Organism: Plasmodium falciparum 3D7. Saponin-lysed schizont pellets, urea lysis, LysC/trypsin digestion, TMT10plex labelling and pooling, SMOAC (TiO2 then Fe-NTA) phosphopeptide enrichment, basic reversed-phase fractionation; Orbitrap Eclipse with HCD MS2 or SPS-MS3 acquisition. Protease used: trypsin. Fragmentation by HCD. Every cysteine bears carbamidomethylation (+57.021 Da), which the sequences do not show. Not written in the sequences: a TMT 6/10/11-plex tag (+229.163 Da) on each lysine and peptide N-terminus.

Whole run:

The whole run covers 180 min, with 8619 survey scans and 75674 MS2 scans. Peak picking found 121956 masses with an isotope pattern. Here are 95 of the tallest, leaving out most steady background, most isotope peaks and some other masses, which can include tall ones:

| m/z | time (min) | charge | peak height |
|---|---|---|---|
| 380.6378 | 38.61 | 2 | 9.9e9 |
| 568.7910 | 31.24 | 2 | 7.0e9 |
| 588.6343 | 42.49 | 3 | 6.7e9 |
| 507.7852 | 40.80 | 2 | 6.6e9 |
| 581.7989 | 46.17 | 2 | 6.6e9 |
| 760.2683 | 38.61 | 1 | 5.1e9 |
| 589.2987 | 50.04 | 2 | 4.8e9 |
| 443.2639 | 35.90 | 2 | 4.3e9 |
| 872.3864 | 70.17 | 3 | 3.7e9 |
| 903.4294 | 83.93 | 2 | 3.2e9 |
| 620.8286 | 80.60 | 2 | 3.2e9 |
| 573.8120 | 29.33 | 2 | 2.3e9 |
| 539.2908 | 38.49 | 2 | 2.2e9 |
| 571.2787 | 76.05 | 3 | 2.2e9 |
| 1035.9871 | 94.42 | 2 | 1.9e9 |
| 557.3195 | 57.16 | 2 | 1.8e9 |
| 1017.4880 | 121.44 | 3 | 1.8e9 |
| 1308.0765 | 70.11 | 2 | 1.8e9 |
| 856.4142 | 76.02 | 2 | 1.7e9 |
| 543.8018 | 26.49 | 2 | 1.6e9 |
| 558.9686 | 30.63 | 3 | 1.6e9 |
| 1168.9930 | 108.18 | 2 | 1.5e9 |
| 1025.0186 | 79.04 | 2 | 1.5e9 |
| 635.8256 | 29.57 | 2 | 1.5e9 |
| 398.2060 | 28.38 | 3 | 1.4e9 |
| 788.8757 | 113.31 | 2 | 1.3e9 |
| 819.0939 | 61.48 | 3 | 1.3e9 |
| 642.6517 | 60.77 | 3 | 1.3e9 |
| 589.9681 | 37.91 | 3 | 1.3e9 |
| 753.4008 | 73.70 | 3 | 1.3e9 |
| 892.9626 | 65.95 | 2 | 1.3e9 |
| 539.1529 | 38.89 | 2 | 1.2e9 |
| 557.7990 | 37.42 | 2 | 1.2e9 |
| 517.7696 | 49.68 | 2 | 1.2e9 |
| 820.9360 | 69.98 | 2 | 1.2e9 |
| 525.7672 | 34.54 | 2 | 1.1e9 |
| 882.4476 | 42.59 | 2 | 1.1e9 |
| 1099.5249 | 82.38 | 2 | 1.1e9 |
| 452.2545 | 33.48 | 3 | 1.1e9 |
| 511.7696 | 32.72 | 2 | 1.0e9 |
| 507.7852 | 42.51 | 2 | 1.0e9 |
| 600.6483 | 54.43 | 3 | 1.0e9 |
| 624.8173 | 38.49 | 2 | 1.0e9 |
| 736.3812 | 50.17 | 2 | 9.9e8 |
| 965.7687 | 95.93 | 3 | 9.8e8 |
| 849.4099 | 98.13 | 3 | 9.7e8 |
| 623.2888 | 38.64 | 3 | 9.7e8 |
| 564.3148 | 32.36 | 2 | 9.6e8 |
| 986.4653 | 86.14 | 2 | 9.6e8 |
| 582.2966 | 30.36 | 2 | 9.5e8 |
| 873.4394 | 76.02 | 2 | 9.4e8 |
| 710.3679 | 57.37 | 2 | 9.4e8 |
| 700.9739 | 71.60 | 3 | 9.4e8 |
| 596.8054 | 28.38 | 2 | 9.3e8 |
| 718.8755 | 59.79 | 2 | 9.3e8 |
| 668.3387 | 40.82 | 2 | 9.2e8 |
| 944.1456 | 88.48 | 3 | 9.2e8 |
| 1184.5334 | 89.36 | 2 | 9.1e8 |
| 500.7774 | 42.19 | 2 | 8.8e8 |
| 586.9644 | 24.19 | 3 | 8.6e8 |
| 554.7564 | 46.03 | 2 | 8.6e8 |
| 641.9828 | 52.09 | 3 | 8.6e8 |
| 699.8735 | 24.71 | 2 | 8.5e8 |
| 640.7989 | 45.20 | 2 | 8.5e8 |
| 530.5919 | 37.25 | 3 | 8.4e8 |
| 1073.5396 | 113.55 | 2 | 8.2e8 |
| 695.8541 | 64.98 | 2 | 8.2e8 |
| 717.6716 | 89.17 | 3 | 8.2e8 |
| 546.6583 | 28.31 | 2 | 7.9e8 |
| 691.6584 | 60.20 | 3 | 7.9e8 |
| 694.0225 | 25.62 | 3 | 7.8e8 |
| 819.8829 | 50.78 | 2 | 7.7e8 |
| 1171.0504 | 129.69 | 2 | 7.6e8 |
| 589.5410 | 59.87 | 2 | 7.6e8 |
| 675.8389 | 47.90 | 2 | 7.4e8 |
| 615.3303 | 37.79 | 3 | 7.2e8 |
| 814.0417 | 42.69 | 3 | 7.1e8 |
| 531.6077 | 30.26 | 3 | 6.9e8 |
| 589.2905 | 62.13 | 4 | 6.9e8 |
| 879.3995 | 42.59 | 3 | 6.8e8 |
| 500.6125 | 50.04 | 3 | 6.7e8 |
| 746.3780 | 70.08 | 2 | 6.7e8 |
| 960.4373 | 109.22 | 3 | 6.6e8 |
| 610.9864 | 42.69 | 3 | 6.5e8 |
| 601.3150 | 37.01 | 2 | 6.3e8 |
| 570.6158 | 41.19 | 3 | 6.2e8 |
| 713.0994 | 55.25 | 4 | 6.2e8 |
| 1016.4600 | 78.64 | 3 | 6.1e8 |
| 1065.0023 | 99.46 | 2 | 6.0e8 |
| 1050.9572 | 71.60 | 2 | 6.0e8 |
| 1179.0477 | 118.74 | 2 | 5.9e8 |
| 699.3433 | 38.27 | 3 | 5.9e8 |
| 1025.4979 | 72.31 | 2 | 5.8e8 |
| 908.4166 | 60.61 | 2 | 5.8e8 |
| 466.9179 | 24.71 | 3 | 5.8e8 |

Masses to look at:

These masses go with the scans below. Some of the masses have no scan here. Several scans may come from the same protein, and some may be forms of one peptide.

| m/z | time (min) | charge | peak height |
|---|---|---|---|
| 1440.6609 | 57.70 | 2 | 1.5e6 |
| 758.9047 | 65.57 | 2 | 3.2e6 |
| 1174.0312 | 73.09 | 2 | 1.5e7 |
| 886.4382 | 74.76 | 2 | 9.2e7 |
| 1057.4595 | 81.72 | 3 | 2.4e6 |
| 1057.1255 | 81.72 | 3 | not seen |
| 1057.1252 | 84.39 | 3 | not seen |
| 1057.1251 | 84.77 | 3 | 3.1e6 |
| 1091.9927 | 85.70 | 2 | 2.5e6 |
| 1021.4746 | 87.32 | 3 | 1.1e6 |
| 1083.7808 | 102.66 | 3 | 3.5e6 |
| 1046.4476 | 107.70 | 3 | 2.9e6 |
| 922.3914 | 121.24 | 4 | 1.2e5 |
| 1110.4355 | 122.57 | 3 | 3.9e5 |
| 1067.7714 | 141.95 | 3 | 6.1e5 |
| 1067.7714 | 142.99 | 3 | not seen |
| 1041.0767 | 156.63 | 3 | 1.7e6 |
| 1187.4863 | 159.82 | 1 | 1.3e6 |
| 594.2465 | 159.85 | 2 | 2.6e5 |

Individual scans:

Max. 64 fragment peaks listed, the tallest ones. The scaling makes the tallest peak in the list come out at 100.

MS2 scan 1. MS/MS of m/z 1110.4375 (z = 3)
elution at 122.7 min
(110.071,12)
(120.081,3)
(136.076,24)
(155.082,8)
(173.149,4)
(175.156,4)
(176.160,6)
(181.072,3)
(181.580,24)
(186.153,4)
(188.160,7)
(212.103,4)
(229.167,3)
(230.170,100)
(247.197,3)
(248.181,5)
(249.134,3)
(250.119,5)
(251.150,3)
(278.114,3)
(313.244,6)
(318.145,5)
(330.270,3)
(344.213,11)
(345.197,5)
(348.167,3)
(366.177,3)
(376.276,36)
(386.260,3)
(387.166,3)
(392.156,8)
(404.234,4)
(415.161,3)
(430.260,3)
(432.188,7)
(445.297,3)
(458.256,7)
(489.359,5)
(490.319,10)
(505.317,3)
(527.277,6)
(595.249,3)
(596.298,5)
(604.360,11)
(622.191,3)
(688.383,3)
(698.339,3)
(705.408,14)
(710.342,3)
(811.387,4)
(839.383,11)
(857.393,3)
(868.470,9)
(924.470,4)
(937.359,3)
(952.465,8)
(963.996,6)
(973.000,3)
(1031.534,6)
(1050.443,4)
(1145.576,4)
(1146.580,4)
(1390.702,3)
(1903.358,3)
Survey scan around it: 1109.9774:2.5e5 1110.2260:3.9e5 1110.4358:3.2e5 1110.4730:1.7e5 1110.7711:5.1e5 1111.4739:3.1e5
Peak assignments: 376.28 (y1 +K) | 490.32 (y2 +N) | 604.36 (y3 +N) | 705.41 (y4 +T) | 868.47 (y5 +Y) | 1031.53 (y6 +Y) | 1145.58 (y7 +N) | 344.21 (b1 +N) | 458.26 (b2 +N) | 688.38 (y4-NH3) | 527.28 (b3-H3PO4) | 937.36 (b6-H3PO4) | 1050.44 (b7-H3PO4) | 430.26 (a2) | 318.15 (internal PGY) | 432.19 (internal NPGY) | 595.25 (internal PGYNY) | 136.08 (imm. Y) | 230.17 (whole tag) | 1146.58 (y7 isotope)
Rank 1: NNS[+79.9663]S[+79.9663]NEIYS[+79.9663]DCNPGYNYYTNNK
P(correct): 40%
Other possibilities: NNS[+79.9663]S[+79.9663]NEIY[+79.9663]SDCNPGYNYYTNNK, probability 25%; NNS[+79.9663]S[+79.9663]NEIYSDCNPGY[+79.9663]NYYTNNK, probability 10%; NNS[+79.9663]SNEIY[+79.9663]S[+79.9663]DCNPGYNYYTNNK, probability 10%
Source protein: Alpha/beta hydrolase, putative (PF3D7_0403800, Q8I1Z1)

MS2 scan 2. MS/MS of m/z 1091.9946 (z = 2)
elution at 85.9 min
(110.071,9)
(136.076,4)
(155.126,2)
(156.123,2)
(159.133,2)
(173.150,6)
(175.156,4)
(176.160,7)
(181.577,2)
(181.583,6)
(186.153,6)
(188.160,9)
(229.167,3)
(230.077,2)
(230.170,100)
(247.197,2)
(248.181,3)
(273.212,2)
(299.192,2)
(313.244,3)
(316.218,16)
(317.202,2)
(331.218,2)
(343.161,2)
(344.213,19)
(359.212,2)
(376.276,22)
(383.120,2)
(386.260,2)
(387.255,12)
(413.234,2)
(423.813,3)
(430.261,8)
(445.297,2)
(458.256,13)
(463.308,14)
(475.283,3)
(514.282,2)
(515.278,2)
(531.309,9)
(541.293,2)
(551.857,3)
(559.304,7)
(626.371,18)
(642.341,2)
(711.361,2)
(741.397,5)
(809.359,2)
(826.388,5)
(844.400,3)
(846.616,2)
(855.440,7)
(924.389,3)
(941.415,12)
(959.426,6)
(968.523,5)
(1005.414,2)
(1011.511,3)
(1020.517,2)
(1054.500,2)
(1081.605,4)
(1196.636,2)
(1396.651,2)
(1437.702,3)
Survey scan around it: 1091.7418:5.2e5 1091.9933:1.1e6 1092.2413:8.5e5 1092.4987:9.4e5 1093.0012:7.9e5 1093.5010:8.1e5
Peak assignments: none
Rank 1: no confident match

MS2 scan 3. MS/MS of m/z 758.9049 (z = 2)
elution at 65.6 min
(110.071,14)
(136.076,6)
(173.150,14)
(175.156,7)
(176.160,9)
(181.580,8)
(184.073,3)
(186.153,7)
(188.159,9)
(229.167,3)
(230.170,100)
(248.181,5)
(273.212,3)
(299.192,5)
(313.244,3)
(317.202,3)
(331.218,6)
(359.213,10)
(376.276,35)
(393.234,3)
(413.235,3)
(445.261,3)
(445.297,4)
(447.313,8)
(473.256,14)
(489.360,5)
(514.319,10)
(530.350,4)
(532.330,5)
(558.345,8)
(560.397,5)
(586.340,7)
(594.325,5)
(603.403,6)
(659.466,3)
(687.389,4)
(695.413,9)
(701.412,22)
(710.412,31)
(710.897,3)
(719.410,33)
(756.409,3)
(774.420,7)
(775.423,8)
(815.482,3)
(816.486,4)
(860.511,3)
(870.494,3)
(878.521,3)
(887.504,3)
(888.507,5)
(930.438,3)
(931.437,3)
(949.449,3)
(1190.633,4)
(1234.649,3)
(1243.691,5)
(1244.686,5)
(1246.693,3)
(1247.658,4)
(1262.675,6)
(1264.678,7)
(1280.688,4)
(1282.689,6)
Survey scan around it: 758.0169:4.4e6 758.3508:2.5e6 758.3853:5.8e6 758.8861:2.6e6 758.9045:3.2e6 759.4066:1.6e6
Peak assignments: 376.28 (y1 +K) | 359.21 (b1 +E) | 473.26 (b2 +N) | 586.34 (b3 +I) | 687.39 (b4 +T) | 774.42 (b5 +S) | 887.50 (b6 +I) | 445.30 (y2-H3PO4) | 532.33 (y3-H3PO4) | 756.41 (b5-H2O) | 331.22 (a1) | 445.26 (a2) | 558.35 (a3) | 230.17 (whole tag)
Rank 1: ENITSISS[+79.9663]K
P(correct): 90%
Other possibilities: ENITSIS[+79.9663]SK, probability 10%
Source protein: AP-3 complex subunit beta, putative (PF3D7_0613500, C6KSX7)

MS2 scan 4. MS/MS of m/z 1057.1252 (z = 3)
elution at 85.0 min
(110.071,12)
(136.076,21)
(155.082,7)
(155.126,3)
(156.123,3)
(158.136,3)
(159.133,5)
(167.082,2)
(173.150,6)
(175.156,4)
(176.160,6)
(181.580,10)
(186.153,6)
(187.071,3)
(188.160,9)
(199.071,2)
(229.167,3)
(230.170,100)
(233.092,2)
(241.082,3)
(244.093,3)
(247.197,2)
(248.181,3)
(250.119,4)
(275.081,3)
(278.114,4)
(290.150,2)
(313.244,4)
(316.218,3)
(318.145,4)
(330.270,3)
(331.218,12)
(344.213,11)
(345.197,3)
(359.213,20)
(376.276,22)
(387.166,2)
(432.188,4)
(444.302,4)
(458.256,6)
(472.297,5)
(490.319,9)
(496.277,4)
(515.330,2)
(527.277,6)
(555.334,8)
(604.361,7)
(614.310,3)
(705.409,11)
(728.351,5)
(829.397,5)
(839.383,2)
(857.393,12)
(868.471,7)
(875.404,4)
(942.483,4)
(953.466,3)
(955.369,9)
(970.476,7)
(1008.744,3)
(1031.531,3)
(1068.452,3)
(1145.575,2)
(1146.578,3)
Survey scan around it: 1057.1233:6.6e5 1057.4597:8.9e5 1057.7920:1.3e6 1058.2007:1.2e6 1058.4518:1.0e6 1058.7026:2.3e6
Peak assignments: 376.28 (y1 +K) | 490.32 (y2 +N) | 604.36 (y3 +N) | 705.41 (y4 +T) | 868.47 (y5 +Y) | 1031.53 (y6 +Y) | 1145.58 (y7 +N) | 344.21 (b1 +N) | 458.26 (b2 +N) | 955.37 (b6) | 1068.45 (b7 +I) | 527.28 (b3-H3PO4) | 614.31 (b4-H3PO4) | 728.35 (b5-H3PO4) | 857.39 (b6-H3PO4) | 970.48 (b7-H3PO4) | 316.22 (a1) | 318.15 (internal PGY) | 432.19 (internal NPGY) | 136.08 (imm. Y) | 230.17 (whole tag) | 1146.58 (y7 isotope)
Rank 1: NNS[+79.9663]SNEIYSDCNPGYNYYTNNK
P(correct): 80%
Other possibilities: NNSS[+79.9663]NEIYSDCNPGYNYYTNNK, probability 20%
Source protein: Alpha/beta hydrolase, putative (PF3D7_0403800, Q8I1Z1)

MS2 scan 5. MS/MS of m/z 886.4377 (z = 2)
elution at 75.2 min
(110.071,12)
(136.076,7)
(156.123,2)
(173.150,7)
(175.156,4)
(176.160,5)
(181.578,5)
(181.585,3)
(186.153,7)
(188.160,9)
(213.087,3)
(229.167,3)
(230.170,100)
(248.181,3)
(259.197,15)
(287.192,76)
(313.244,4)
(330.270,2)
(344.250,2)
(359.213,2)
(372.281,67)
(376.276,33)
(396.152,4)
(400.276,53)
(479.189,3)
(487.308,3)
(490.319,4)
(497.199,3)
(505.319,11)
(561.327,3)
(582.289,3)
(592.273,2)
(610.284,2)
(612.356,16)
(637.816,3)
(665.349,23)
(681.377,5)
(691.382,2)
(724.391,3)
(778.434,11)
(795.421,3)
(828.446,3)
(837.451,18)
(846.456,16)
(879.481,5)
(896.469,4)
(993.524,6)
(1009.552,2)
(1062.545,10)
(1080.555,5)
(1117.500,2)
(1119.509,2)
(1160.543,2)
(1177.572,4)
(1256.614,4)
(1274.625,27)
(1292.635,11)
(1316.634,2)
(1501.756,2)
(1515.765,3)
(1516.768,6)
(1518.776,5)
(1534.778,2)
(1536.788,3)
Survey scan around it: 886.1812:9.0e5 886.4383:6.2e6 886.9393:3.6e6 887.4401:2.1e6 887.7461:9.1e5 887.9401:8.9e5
Peak assignments: 376.28 (y1 +K) | 505.32 (y2 +E) | 665.35 (y3 +C) | 778.43 (y4 +L) | 879.48 (y5 +T) | 993.52 (y6 +N) | 287.19 (b1 +G) | 400.28 (b2 +I) | 612.36 (b4 +PD) | 487.31 (y2-H2O) | 1062.55 (y7-H3PO4) | 1177.57 (y8-H3PO4) | 1274.63 (y9-H3PO4) | 637.82 (y9-H3PO4++) | 681.38 (b5-H3PO4) | 795.42 (b6-H3PO4) | 896.47 (b7-H3PO4) | 1009.55 (b8-H3PO4) | 259.20 (a1) | 372.28 (a2) | 837.45 (parent-H3PO4++) | 213.09 (internal PD) | 230.17 (whole tag)
Rank 1: GIPDS[+79.9663]NTLCEK
P(correct): 99%
Other possibilities: n/a
Source protein: Alpha/beta hydrolase, putative (PF3D7_0403800, Q8I1Z1)

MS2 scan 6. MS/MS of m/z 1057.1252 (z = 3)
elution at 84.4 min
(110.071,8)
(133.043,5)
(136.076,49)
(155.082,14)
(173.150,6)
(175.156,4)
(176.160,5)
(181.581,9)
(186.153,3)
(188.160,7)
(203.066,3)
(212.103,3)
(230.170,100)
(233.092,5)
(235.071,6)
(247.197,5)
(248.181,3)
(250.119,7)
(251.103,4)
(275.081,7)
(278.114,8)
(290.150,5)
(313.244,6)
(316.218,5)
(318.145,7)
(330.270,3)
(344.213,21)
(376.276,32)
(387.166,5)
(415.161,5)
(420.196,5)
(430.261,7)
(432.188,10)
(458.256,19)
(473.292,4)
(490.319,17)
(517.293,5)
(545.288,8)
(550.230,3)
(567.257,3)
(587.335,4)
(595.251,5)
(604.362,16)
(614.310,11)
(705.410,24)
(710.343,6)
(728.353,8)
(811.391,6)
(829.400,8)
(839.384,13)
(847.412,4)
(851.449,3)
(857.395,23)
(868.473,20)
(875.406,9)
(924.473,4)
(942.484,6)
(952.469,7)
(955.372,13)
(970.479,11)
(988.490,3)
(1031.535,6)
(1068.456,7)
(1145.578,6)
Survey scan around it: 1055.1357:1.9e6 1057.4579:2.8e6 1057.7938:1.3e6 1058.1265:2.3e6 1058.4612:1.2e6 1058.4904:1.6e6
Peak assignments: 376.28 (y1 +K) | 490.32 (y2 +N) | 604.36 (y3 +N) | 705.41 (y4 +T) | 868.47 (y5 +Y) | 1031.54 (y6 +Y) | 1145.58 (y7 +N) | 344.21 (b1 +N) | 458.26 (b2 +N) | 545.29 (b3 +S) | 955.37 (b6 +S[+79.9663]NE) | 1068.46 (b7 +I) | 473.29 (y2-NH3) | 587.34 (y3-NH3) | 851.45 (y5-NH3) | 614.31 (b4-H3PO4) | 728.35 (b5-H3PO4) | 857.40 (b6-H3PO4) | 970.48 (b7-H3PO4) | 316.22 (a1) | 430.26 (a2) | 517.29 (a3) | 155.08 (internal PG) | 203.07 (internal SD) | 212.10 (internal NP) | 233.09 (internal YS-H2O) | 250.12 (internal YN-CO) | 251.10 (internal YS) | 275.08 (internal CN) | 278.11 (internal YN) | 318.15 (internal PGY) | 432.19 (internal NPGY) | 595.25 (internal PGYNY) | 133.04 (imm. C(cam)) | 136.08 (imm. Y) | 230.17 (whole tag)
Rank 1: NNSS[+79.9663]NEIYSDCNPGYNYYTNNK
P(correct): 95%
Other possibilities: n/a
Source protein: Alpha/beta hydrolase, putative (PF3D7_0403800, Q8I1Z1)

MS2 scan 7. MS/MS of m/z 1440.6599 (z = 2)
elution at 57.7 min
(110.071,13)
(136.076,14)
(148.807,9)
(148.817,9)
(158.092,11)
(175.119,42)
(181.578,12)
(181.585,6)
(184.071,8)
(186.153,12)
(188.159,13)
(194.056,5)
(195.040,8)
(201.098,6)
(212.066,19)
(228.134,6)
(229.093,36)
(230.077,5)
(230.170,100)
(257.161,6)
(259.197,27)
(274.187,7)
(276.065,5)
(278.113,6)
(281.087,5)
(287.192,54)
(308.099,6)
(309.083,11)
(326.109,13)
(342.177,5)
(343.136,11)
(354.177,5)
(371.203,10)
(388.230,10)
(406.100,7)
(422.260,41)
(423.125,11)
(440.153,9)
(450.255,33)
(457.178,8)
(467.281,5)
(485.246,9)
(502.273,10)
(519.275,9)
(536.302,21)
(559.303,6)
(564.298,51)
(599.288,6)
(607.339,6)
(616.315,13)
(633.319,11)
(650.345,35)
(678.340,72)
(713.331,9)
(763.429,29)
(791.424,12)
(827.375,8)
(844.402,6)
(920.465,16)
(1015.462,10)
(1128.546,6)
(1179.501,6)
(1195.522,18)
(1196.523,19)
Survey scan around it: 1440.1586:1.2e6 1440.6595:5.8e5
Peak assignments: 175.12 (y1 +R) | 274.19 (y2 +V) | 388.23 (y3 +N) | 502.27 (y4 +N) | 616.32 (y5 +N) | 844.40 (y7 +NN) | 1015.46 (y9 +GN) | 1128.55 (y10 +L) | 287.19 (b1 +G) | 450.26 (b2 +Y) | 564.30 (b3 +N) | 678.34 (b4 +N) | 791.42 (b5 +I) | 920.47 (b6 +E) | 1195.52 (b8 +CD) | 158.09 (y1-NH3) | 257.16 (y2-NH3) | 371.20 (y3-NH3) | 485.25 (y4-NH3) | 599.29 (y5-NH3) | 713.33 (y6-NH3) | 827.38 (y7-NH3) | 259.20 (a1) | 422.26 (a2) | 536.30 (a3) | 650.35 (a4) | 763.43 (a5) | 201.10 (internal NN-CO) | 228.13 (internal NI) | 229.09 (internal NN) | 276.07 (internal CD) | 278.11 (internal YN) | 342.18 (internal NNI) | 343.14 (internal NNN) | 457.18 (internal NNNN) | 136.08 (imm. Y) | 230.17 (whole tag) | 1196.52 (b8 isotope)
Rank 1: GYNNIECDVNNNNLGNNNNNNVR picked at isotope +2
P(correct): 95%
Other possibilities: n/a
Source protein: AP-3 complex subunit beta, putative (PF3D7_0613500, C6KSX7)

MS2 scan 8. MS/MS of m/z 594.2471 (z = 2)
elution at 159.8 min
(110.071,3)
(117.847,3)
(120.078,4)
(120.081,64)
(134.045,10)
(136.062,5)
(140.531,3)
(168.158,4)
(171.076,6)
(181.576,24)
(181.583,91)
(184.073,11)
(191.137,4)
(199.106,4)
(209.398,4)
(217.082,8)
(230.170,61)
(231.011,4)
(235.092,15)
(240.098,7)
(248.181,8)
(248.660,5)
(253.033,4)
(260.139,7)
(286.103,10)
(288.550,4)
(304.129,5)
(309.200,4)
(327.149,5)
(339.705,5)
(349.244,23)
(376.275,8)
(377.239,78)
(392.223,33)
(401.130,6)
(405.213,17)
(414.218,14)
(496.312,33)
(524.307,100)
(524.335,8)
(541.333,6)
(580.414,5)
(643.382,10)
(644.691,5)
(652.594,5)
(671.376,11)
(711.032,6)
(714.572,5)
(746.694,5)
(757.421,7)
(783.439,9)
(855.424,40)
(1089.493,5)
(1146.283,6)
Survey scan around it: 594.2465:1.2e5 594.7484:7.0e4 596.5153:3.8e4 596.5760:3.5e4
Peak assignments: 134.05 (y1 +D) | 235.09 (y2 +T) | 377.24 (b1 +F) | 524.31 (b2 +F) | 671.38 (b3 +F) | 217.08 (y2-H2O) | 855.42 (b5-H3PO4) | 349.24 (a1) | 496.31 (a2) | 643.38 (a3) | 120.08 (imm. F) | 230.17 (whole tag)
Rank 1: FFFS[+79.9663]DTD
P(correct): 99%
Other possibilities: n/a
Source protein: AP-3 complex subunit beta, putative (PF3D7_0613500, C6KSX7)

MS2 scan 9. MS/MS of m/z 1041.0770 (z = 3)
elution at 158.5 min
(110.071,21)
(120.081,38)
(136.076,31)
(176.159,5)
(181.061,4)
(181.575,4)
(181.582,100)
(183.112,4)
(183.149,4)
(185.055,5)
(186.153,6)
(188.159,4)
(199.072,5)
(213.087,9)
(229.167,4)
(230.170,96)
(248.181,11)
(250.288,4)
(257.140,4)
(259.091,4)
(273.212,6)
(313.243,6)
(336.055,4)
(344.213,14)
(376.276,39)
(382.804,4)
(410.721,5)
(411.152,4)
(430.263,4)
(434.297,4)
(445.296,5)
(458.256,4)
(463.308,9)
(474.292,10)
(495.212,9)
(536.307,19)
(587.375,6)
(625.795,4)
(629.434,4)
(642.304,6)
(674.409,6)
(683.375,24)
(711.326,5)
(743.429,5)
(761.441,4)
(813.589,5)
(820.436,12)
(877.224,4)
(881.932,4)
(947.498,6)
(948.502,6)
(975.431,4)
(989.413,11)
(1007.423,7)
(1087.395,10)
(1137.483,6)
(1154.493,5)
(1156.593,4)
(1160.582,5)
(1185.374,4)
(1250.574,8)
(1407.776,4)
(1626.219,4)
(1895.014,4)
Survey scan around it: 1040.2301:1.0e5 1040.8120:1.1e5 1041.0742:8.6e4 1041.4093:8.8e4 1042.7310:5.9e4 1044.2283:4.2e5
Peak assignments: 376.28 (y1 +K) | 536.31 (y2 +C) | 683.38 (y3 +F) | 820.44 (y4 +H) | 410.72 (y4++) | 344.21 (b1 +N) | 458.26 (b2 +N) | 642.30 (b4-H3PO4) | 1007.42 (b7-H3PO4) | 1087.40 (b7-H2O) | 1154.49 (b8-H3PO4) | 430.26 (a2) | 110.07 (imm. H) | 120.08 (imm. F) | 136.08 (imm. Y) | 230.17 (whole tag)
Rank 1: NNS[+79.9663]DSYDFLY[+79.9663]FSS[+79.9663]YEHFCK
P(correct): 10%
Other possibilities: NNS[+79.9663]DSYDFLY[+79.9663]FS[+79.9663]SYEHFCK, probability 10%; NNS[+79.9663]DS[+79.9663]YDFLY[+79.9663]FSSYEHFCK, probability 5%; NNS[+79.9663]DSYDFLYFS[+79.9663]S[+79.9663]YEHFCK, probability 5%
Source protein: AP-3 complex subunit beta, putative (PF3D7_0613500, C6KSX7), if the peptide is right

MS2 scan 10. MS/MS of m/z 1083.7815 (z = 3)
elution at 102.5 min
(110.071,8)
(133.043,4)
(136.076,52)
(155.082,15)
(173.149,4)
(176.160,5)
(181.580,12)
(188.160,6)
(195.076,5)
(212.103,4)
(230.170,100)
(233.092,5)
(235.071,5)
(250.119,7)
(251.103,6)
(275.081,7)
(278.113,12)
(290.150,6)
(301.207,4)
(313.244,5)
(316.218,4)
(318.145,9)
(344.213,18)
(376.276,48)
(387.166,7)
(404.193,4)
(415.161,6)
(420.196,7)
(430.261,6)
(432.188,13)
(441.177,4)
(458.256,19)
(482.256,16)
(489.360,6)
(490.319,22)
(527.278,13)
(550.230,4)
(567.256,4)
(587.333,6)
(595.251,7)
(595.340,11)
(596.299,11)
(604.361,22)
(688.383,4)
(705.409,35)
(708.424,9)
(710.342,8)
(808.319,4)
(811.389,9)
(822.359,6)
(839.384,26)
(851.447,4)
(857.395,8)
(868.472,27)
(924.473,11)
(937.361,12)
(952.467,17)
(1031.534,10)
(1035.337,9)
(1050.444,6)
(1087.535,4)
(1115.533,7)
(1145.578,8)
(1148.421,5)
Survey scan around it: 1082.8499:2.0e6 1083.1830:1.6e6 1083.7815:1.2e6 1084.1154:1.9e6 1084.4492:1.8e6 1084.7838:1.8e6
Against scan 6, this peptide measures about 79.97 Da heavier. The peaks in common include scan 6's b2, y1, y2, y3, y4, y5, y6 and y7. Moved by the same mass: scan 6's b6 to 1035.34, b7 to 1148.42.
Peak assignments: 376.28 (y1 +K) | 490.32 (y2 +N) | 604.36 (y3 +N) | 705.41 (y4 +T) | 868.47 (y5 +Y) | 1031.53 (y6 +Y) | 1145.58 (y7 +N) | 344.21 (b1 +N) | 458.26 (b2 +N) | 1035.34 (b6) | 1148.42 (b7 +I) | 587.33 (y3-NH3) | 688.38 (y4-NH3) | 851.45 (y5-NH3) | 527.28 (b3-H3PO4) | 808.32 (b5-H3PO4) | 937.36 (b6-H3PO4) | 1050.44 (b7-H3PO4) | 316.22 (a1) | 430.26 (a2) | 155.08 (internal PG) | 212.10 (internal NP) | 233.09 (internal YS-H2O) | 250.12 (internal YN-CO) | 251.10 (internal YS) | 275.08 (internal CN) | 278.11 (internal YN) | 318.15 (internal PGY) | 432.19 (internal NPGY) | 441.18 (internal YNY) | 595.25 (internal PGYNY) | 133.04 (imm. C(cam)) | 136.08 (imm. Y) | 230.17 (whole tag)
Rank 1: NNS[+79.9663]S[+79.9663]NEIYSDCNPGYNYYTNNK
P(correct): 99%
Other possibilities: n/a
Source protein: Alpha/beta hydrolase, putative (PF3D7_0403800, Q8I1Z1)

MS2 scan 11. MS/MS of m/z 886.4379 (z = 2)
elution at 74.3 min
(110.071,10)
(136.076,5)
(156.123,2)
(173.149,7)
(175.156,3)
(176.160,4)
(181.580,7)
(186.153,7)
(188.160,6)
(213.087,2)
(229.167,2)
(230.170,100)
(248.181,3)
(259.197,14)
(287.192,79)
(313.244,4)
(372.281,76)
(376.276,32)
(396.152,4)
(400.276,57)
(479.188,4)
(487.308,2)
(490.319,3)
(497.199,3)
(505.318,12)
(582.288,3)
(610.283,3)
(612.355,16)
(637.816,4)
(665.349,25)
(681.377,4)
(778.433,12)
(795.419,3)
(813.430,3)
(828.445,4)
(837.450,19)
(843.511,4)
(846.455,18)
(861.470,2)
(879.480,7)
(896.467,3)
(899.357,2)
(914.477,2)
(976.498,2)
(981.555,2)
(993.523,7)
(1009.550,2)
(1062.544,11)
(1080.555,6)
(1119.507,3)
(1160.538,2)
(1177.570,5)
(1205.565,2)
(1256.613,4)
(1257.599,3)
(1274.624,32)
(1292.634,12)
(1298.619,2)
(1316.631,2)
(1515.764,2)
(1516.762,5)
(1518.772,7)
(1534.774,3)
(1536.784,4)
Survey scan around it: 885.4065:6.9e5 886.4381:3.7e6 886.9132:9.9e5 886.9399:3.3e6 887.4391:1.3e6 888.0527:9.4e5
The same precursor as scan 5. The peaks in common include scan 5's b2, b4, y1, y2, y3, y4, y5 and y6.
Peak assignments: 376.28 (y1 +K) | 505.32 (y2 +E) | 665.35 (y3 +C) | 778.43 (y4 +L) | 879.48 (y5 +T) | 993.52 (y6 +N) | 287.19 (b1 +G) | 400.28 (b2 +I) | 612.36 (b4 +PD) | 487.31 (y2-H2O) | 861.47 (y5-H2O) | 976.50 (y6-NH3) | 1062.54 (y7-H3PO4) | 1177.57 (y8-H3PO4) | 1274.62 (y9-H3PO4) | 637.82 (y9-H3PO4++) | 681.38 (b5-H3PO4) | 795.42 (b6-H3PO4) | 896.47 (b7-H3PO4) | 1009.55 (b8-H3PO4) | 1298.62 (b10-H3PO4) | 259.20 (a1) | 372.28 (a2) | 837.45 (parent-H3PO4++) | 213.09 (internal PD) | 230.17 (whole tag)
Rank 1: GIPDS[+79.9663]NTLCEK
P(correct): 99%
Other possibilities: n/a
Source protein: Alpha/beta hydrolase, putative (PF3D7_0403800, Q8I1Z1)

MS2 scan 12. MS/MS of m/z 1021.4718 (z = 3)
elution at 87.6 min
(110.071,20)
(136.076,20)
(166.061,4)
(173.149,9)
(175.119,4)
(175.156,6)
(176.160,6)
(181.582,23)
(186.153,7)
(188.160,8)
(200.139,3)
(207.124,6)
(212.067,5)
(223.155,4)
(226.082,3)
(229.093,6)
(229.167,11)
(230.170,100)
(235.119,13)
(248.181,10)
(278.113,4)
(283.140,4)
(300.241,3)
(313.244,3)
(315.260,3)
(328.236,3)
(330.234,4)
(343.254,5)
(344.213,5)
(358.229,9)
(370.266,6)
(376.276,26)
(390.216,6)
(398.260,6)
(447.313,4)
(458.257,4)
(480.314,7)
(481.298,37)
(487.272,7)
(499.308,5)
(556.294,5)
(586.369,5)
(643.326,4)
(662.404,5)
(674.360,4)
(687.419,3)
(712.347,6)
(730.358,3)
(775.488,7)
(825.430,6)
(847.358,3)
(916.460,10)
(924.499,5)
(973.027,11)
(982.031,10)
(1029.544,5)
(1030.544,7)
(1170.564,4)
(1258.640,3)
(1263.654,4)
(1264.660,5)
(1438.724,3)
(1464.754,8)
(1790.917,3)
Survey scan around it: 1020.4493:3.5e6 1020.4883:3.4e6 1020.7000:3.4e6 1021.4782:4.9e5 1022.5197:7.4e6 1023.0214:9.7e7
Peak assignments: 175.12 (y1 +R) | 674.36 (y6) | 916.46 (y8 +NQ) | 1029.54 (y9 +I) | 1263.65 (y11 +PH) | 358.23 (b1 +Q) | 487.27 (b2 +E) | 556.29 (b3-H3PO4) | 643.33 (b4-H3PO4) | 730.36 (b5-H3PO4) | 330.23 (a1) | 110.07 (imm. H) | 136.08 (imm. Y) | 230.17 (whole tag) | 1030.54 (y9 isotope) | 1264.66 (y11 isotope)
Rank 1: QES[+79.9663]SSLVYNNLSS[+79.9663]PHINQGINNTR picked at isotope +1
P(correct): 35%
Other possibilities: QES[+79.9663]SSLVY[+79.9663]NNLSSPHINQGINNTR picked at isotope +1, probability 10%; QES[+79.9663]SSLVYNNLS[+79.9663]SPHINQGINNTR picked at isotope +1, probability 5%; QESS[+79.9663]SLVYNNLSS[+79.9663]PHINQGINNTR picked at isotope +1, probability 5%
Source protein: Alpha/beta hydrolase, putative (PF3D7_0403800, Q8I1Z1), if the peptide is right

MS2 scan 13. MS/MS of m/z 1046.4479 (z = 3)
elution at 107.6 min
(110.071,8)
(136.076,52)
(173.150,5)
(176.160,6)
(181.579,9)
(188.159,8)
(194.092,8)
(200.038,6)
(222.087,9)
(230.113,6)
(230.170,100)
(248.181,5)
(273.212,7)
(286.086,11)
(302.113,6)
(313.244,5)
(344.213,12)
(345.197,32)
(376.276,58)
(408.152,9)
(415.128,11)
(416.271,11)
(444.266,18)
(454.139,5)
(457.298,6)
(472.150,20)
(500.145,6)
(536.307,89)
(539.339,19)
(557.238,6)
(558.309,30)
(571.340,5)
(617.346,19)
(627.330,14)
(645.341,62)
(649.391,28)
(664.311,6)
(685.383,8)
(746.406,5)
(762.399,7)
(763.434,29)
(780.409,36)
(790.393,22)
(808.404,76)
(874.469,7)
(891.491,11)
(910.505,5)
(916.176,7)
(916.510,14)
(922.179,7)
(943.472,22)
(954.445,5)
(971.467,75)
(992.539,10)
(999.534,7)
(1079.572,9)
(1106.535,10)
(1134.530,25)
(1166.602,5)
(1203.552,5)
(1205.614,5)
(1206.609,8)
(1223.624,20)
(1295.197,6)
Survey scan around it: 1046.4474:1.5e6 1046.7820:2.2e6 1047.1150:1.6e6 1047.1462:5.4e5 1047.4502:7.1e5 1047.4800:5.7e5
Peak assignments: 376.28 (y1 +K) | 536.31 (y2 +C) | 649.39 (y3 +I) | 763.43 (y4 +N) | 891.49 (y5 +Q) | 992.54 (y6 +T) | 1079.57 (y7 +S) | 1166.60 (y8 +S) | 1223.62 (y9 +G) | 345.20 (b1 +D) | 444.27 (b2 +V) | 558.31 (b3 +N) | 645.34 (b4 +S) | 808.40 (b5 +Y) | 971.47 (b6 +Y) | 1134.53 (b7 +Y) | 746.41 (y4-NH3) | 874.47 (y5-NH3) | 1205.61 (y9-H2O) | 1206.61 (y9-NH3) | 627.33 (b4-H2O) | 790.39 (b5-H2O) | 954.45 (b6-NH3) | 1203.55 (b8-H3PO4) | 416.27 (a2) | 617.35 (a4) | 780.41 (a5) | 943.47 (a6) | 1106.54 (a7) | 230.11 (internal TQ) | 136.08 (imm. Y) | 230.17 (whole tag)
Rank 1: DVNSYYYS[+79.9663]S[+79.9663]M[+15.9949]EGIGSSTQNICK
P(correct): 98%
Other possibilities: n/a
Source protein: Alpha/beta hydrolase, putative (PF3D7_0403800, Q8I1Z1)

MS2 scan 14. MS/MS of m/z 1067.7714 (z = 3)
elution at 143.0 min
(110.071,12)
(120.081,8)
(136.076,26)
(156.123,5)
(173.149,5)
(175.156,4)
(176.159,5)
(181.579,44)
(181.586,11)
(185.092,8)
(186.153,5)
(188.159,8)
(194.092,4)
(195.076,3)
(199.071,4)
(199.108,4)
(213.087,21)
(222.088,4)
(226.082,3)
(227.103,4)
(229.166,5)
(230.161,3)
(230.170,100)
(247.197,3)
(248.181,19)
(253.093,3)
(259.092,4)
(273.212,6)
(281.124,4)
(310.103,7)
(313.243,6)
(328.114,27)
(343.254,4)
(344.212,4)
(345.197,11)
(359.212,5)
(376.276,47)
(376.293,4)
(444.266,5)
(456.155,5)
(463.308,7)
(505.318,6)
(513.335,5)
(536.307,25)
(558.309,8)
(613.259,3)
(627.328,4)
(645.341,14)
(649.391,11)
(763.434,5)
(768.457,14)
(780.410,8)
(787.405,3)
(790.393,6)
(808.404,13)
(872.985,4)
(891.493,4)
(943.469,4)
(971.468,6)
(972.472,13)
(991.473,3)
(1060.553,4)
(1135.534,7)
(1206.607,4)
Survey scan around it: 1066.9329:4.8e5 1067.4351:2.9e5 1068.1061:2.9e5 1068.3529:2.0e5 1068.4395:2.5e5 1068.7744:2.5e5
Peak assignments: 376.28 (y1 +K) | 536.31 (y2 +C) | 649.39 (y3 +I) | 763.43 (y4 +N) | 891.49 (y5 +Q) | 345.20 (b1 +D) | 444.27 (b2 +V) | 558.31 (b3 +N) | 645.34 (b4 +S) | 808.40 (b5 +Y) | 971.47 (b6 +Y) | 627.33 (b4-H2O) | 790.39 (b5-H2O) | 780.41 (a5) | 943.47 (a6) | 136.08 (imm. Y) | 230.17 (whole tag)
Rank 1: DVNSYYYS[+79.9663]SMEGIGS[+79.9663]S[+79.9663]TQNICK
P(correct): 10%
Other possibilities: DVNSYYYS[+79.9663]SMEGIGSS[+79.9663]T[+79.9663]QNICK, probability 5%; DVNSYYYSS[+79.9663]MEGIGS[+79.9663]S[+79.9663]TQNICK, probability 5%; DVNSYYYS[+79.9663]SMEGIGS[+79.9663]ST[+79.9663]QNICK, probability 5%
Source protein: Alpha/beta hydrolase, putative (PF3D7_0403800, Q8I1Z1), if the peptide is right

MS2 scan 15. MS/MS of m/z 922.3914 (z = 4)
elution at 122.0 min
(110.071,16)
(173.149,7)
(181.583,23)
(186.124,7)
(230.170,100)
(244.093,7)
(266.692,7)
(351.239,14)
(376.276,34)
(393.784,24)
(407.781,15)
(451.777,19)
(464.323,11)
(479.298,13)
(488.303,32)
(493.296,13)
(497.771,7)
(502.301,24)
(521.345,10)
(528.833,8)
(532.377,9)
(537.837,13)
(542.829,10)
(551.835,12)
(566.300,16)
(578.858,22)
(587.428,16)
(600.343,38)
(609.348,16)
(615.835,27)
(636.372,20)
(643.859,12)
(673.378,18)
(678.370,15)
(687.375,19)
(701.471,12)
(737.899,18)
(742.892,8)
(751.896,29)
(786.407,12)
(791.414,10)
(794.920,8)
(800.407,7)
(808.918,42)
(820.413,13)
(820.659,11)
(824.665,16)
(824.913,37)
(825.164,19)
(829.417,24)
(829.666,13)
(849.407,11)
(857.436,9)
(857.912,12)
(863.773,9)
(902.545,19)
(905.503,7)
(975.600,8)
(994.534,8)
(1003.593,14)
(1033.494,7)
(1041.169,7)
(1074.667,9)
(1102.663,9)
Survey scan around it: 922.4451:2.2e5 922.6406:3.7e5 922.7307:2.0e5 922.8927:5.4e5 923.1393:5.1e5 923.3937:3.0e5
Peak assignments: none
Rank 1: not identified

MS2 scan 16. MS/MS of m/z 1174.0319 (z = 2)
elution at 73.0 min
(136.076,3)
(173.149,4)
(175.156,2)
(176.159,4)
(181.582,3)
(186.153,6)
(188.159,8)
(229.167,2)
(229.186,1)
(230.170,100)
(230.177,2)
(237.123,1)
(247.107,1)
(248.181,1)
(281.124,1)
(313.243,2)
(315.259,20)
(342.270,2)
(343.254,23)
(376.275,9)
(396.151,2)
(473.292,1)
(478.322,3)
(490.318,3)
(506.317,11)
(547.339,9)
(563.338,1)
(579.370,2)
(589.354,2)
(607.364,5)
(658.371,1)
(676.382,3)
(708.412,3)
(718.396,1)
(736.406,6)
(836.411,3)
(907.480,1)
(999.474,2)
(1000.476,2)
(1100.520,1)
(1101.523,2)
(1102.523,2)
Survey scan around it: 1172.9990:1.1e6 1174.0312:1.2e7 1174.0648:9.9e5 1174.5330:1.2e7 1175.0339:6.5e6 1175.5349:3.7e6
Peak assignments: 376.28 (y1 +K) | 490.32 (y2 +N) | 547.34 (y3 +G) | 676.38 (y4 +E) | 836.41 (y5 +C) | 999.47 (y6 +Y) | 1100.52 (y7 +T) | 343.25 (b1 +I) | 506.32 (b2 +Y) | 607.36 (b3 +T) | 736.41 (b4 +E) | 473.29 (y2-NH3) | 658.37 (y4-H2O) | 589.35 (b3-H2O) | 718.40 (b4-H2O) | 315.26 (a1) | 478.32 (a2) | 579.37 (a3) | 708.41 (a4) | 136.08 (imm. Y) | 230.17 (whole tag)
Rank 1: IYTET[+79.9663]SQDTYCEGNK
P(correct): 55%
Other possibilities: IYTETS[+79.9663]QDTYCEGNK, probability 45%
Source protein: AP-3 complex subunit beta, putative (PF3D7_0613500, C6KSX7)

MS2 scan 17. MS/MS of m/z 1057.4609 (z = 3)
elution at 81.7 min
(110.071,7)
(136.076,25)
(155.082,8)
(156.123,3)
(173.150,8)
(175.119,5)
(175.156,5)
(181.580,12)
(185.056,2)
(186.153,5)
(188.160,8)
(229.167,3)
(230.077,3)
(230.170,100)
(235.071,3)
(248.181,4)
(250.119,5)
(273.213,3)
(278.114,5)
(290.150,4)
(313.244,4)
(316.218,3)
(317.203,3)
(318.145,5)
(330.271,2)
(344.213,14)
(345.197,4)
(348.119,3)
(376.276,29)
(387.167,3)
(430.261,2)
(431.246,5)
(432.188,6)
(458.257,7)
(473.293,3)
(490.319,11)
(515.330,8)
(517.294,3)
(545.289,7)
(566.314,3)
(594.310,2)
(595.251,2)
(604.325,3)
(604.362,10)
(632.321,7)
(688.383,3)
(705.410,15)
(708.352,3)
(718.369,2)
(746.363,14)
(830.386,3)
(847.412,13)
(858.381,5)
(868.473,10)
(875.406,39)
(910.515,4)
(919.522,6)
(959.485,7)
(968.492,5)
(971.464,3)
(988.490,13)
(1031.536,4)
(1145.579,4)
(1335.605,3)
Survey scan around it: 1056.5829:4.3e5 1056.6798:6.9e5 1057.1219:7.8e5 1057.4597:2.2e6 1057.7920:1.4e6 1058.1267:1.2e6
Peak assignments: 376.28 (y1 +K) | 490.32 (y2 +N) | 604.36 (y3 +N) | 705.41 (y4 +T) | 868.47 (y5 +Y) | 1031.54 (y6 +Y) | 1145.58 (y7 +N) | 344.21 (b1 +N) | 458.26 (b2 +N) | 545.29 (b3 +S) | 632.32 (b4 +S) | 746.36 (b5 +N) | 875.41 (b6 +E) | 988.49 (b7 +I) | 473.29 (y2-NH3) | 688.38 (y4-NH3) | 858.38 (b6-NH3) | 971.46 (b7-NH3) | 1335.61 (b10-H3PO4) | 316.22 (a1) | 430.26 (a2) | 517.29 (a3) | 604.33 (a4) | 718.37 (a5) | 847.41 (a6) | 155.08 (internal PG) | 250.12 (internal YN-CO) | 278.11 (internal YN) | 318.15 (internal PGY) | 432.19 (internal NPGY) | 595.25 (internal PGYNY) | 136.08 (imm. Y) | 230.17 (whole tag)
Rank 1: NNSSNEIYS[+79.9663]DCNPGYNYYTNNK picked at isotope +1
P(correct): 75%
Other possibilities: NNSSNEIYSDCNPGY[+79.9663]NYYTNNK picked at isotope +1, probability 25%
Source protein: Alpha/beta hydrolase, putative (PF3D7_0403800, Q8I1Z1)

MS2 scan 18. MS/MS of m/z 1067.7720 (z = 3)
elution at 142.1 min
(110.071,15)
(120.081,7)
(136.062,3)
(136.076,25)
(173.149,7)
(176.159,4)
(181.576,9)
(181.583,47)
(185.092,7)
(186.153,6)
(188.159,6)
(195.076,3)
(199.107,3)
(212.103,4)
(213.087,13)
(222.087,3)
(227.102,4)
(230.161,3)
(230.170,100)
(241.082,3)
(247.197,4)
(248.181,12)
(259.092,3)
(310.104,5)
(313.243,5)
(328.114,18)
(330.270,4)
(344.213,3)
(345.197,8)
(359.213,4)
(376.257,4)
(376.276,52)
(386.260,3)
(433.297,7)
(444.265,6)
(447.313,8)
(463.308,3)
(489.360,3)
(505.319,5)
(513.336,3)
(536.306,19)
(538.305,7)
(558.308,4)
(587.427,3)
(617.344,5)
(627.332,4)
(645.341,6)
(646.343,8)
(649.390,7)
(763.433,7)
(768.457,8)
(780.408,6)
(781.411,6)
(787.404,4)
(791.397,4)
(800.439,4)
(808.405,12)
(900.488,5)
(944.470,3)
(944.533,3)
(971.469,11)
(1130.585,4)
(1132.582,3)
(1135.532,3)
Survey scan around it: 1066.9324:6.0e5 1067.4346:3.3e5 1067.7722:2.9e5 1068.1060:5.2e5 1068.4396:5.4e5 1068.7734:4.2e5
Peak assignments: 376.28 (y1 +K) | 536.31 (y2 +C) | 649.39 (y3 +I) | 763.43 (y4 +N) | 345.20 (b1 +D) | 444.27 (b2 +V) | 558.31 (b3 +N) | 645.34 (b4 +S) | 808.41 (b5 +Y) | 971.47 (b6 +Y) | 627.33 (b4-H2O) | 617.34 (a4) | 780.41 (a5) | 136.08 (imm. Y) | 230.17 (whole tag) | 781.41 (a5 isotope)
Rank 1: DVNSYYY[+79.9663]SSMEGIGS[+79.9663]S[+79.9663]TQNICK
P(correct): 5%
Other possibilities: DVNSYYY[+79.9663]SSMEGIGSS[+79.9663]T[+79.9663]QNICK, probability 5%; DVNSYYYS[+79.9663]SMEGIGS[+79.9663]S[+79.9663]TQNICK, probability 5%; DVNSYYY[+79.9663]SSMEGIGS[+79.9663]ST[+79.9663]QNICK, probability 5%
Source protein: Alpha/beta hydrolase, putative (PF3D7_0403800, Q8I1Z1), if the peptide is right

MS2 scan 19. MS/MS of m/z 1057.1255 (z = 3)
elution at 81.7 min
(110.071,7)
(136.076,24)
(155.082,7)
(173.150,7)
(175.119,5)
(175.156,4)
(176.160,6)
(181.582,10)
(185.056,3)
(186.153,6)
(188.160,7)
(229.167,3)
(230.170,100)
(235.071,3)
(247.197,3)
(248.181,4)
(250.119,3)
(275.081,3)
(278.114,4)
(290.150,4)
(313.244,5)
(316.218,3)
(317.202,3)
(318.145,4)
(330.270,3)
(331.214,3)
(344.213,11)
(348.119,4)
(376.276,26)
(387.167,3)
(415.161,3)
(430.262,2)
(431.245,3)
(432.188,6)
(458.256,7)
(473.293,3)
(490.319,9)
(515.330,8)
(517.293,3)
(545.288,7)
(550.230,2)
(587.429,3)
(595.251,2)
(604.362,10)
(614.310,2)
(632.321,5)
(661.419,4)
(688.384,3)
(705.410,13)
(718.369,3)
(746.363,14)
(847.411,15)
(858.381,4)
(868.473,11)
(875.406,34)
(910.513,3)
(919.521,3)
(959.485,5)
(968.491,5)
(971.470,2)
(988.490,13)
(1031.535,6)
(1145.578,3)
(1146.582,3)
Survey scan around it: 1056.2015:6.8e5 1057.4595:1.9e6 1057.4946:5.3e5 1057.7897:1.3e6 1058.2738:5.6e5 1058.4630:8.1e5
Peak assignments: 376.28 (y1 +K) | 490.32 (y2 +N) | 604.36 (y3 +N) | 705.41 (y4 +T) | 868.47 (y5 +Y) | 1031.54 (y6 +Y) | 1145.58 (y7 +N) | 344.21 (b1 +N) | 458.26 (b2 +N) | 545.29 (b3 +S) | 632.32 (b4 +S) | 746.36 (b5 +N) | 875.41 (b6 +E) | 988.49 (b7 +I) | 473.29 (y2-NH3) | 688.38 (y4-NH3) | 614.31 (b4-H2O) | 858.38 (b6-NH3) | 971.47 (b7-NH3) | 316.22 (a1) | 430.26 (a2) | 517.29 (a3) | 718.37 (a5) | 847.41 (a6) | 155.08 (internal PG) | 250.12 (internal YN-CO) | 275.08 (internal CN) | 278.11 (internal YN) | 318.15 (internal PGY) | 432.19 (internal NPGY) | 595.25 (internal PGYNY) | 136.08 (imm. Y) | 230.17 (whole tag) | 1146.58 (y7 isotope)
Rank 1: NNSSNEIYS[+79.9663]DCNPGYNYYTNNK
P(correct): 45%
Other possibilities: NNSSNEIYSDCNPGY[+79.9663]NYYTNNK, probability 30%; NNSSNEIY[+79.9663]SDCNPGYNYYTNNK, probability 25%
Source protein: Alpha/beta hydrolase, putative (PF3D7_0403800, Q8I1Z1)

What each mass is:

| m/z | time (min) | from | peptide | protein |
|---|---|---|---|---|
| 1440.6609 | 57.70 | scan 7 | GYNNIECDVNNNNLGNNNNNNVR picked at isotope +2 | AP-3 complex subunit beta, putative (C6KSX7) |
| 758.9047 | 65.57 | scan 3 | ENITSISS[+79.9663]K (site uncertain) | AP-3 complex subunit beta, putative (C6KSX7) |
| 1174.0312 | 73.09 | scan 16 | IYTET[+79.9663]SQDTYCEGNK (site uncertain) | AP-3 complex subunit beta, putative (C6KSX7) |
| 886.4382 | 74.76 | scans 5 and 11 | GIPDS[+79.9663]NTLCEK | Alpha/beta hydrolase, putative (Q8I1Z1) |
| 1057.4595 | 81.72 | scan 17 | NNSSNEIYS[+79.9663]DCNPGYNYYTNNK picked at isotope +1 (site uncertain) | Alpha/beta hydrolase, putative (Q8I1Z1) |
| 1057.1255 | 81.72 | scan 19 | NNSSNEIYS[+79.9663]DCNPGYNYYTNNK (site uncertain) | Alpha/beta hydrolase, putative (Q8I1Z1) |
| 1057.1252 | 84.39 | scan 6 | NNSS[+79.9663]NEIYSDCNPGYNYYTNNK | Alpha/beta hydrolase, putative (Q8I1Z1) |
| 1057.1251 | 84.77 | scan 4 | NNS[+79.9663]SNEIYSDCNPGYNYYTNNK (site uncertain) | Alpha/beta hydrolase, putative (Q8I1Z1) |
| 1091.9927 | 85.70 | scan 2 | unlabelled | - |
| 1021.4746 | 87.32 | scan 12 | QES[+79.9663]SSLVYNNLSS[+79.9663]PHINQGINNTR picked at isotope +1 (only a guess) | Alpha/beta hydrolase, putative (Q8I1Z1), if the peptide is right |
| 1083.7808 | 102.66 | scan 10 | NNS[+79.9663]S[+79.9663]NEIYSDCNPGYNYYTNNK | Alpha/beta hydrolase, putative (Q8I1Z1) |
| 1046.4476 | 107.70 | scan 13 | DVNSYYYS[+79.9663]S[+79.9663]M[+15.9949]EGIGSSTQNICK | Alpha/beta hydrolase, putative (Q8I1Z1) |
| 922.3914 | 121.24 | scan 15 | unlabelled | - |
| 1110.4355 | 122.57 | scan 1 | NNS[+79.9663]S[+79.9663]NEIYS[+79.9663]DCNPGYNYYTNNK (site uncertain) | Alpha/beta hydrolase, putative (Q8I1Z1) |
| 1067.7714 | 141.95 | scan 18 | DVNSYYY[+79.9663]SSMEGIGS[+79.9663]S[+79.9663]TQNICK (only a guess) | Alpha/beta hydrolase, putative (Q8I1Z1), if the peptide is right |
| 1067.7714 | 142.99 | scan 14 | DVNSYYYS[+79.9663]SMEGIGS[+79.9663]S[+79.9663]TQNICK (only a guess) | Alpha/beta hydrolase, putative (Q8I1Z1), if the peptide is right |
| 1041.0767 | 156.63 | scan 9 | NNS[+79.9663]DSYDFLY[+79.9663]FSS[+79.9663]YEHFCK (only a guess) | AP-3 complex subunit beta, putative (C6KSX7), if the peptide is right |
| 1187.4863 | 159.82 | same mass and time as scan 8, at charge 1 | FFFS[+79.9663]DTD | AP-3 complex subunit beta, putative (C6KSX7) |
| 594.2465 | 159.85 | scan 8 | FFFS[+79.9663]DTD | AP-3 complex subunit beta, putative (C6KSX7) |

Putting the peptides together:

- Scans 1, 4, 5, 6, 10, 11, 13, 17 and 19: 3 peptides of Alpha/beta hydrolase, putative (PF3D7_0403800, Q8I1Z1). These scans cover residues 312-333, 361-371 and 383-404 of its 734 residues. Scans 12, 14 and 18 may belong here too.
- Scans 3, 7, 8 and 16: 4 peptides of AP-3 complex subunit beta, putative (PF3D7_0613500, C6KSX7). These scans cover residues 396-418, 929-943, 1223-1231 and 1357-1363 of its 1363 residues. Scan 9 may belong here too.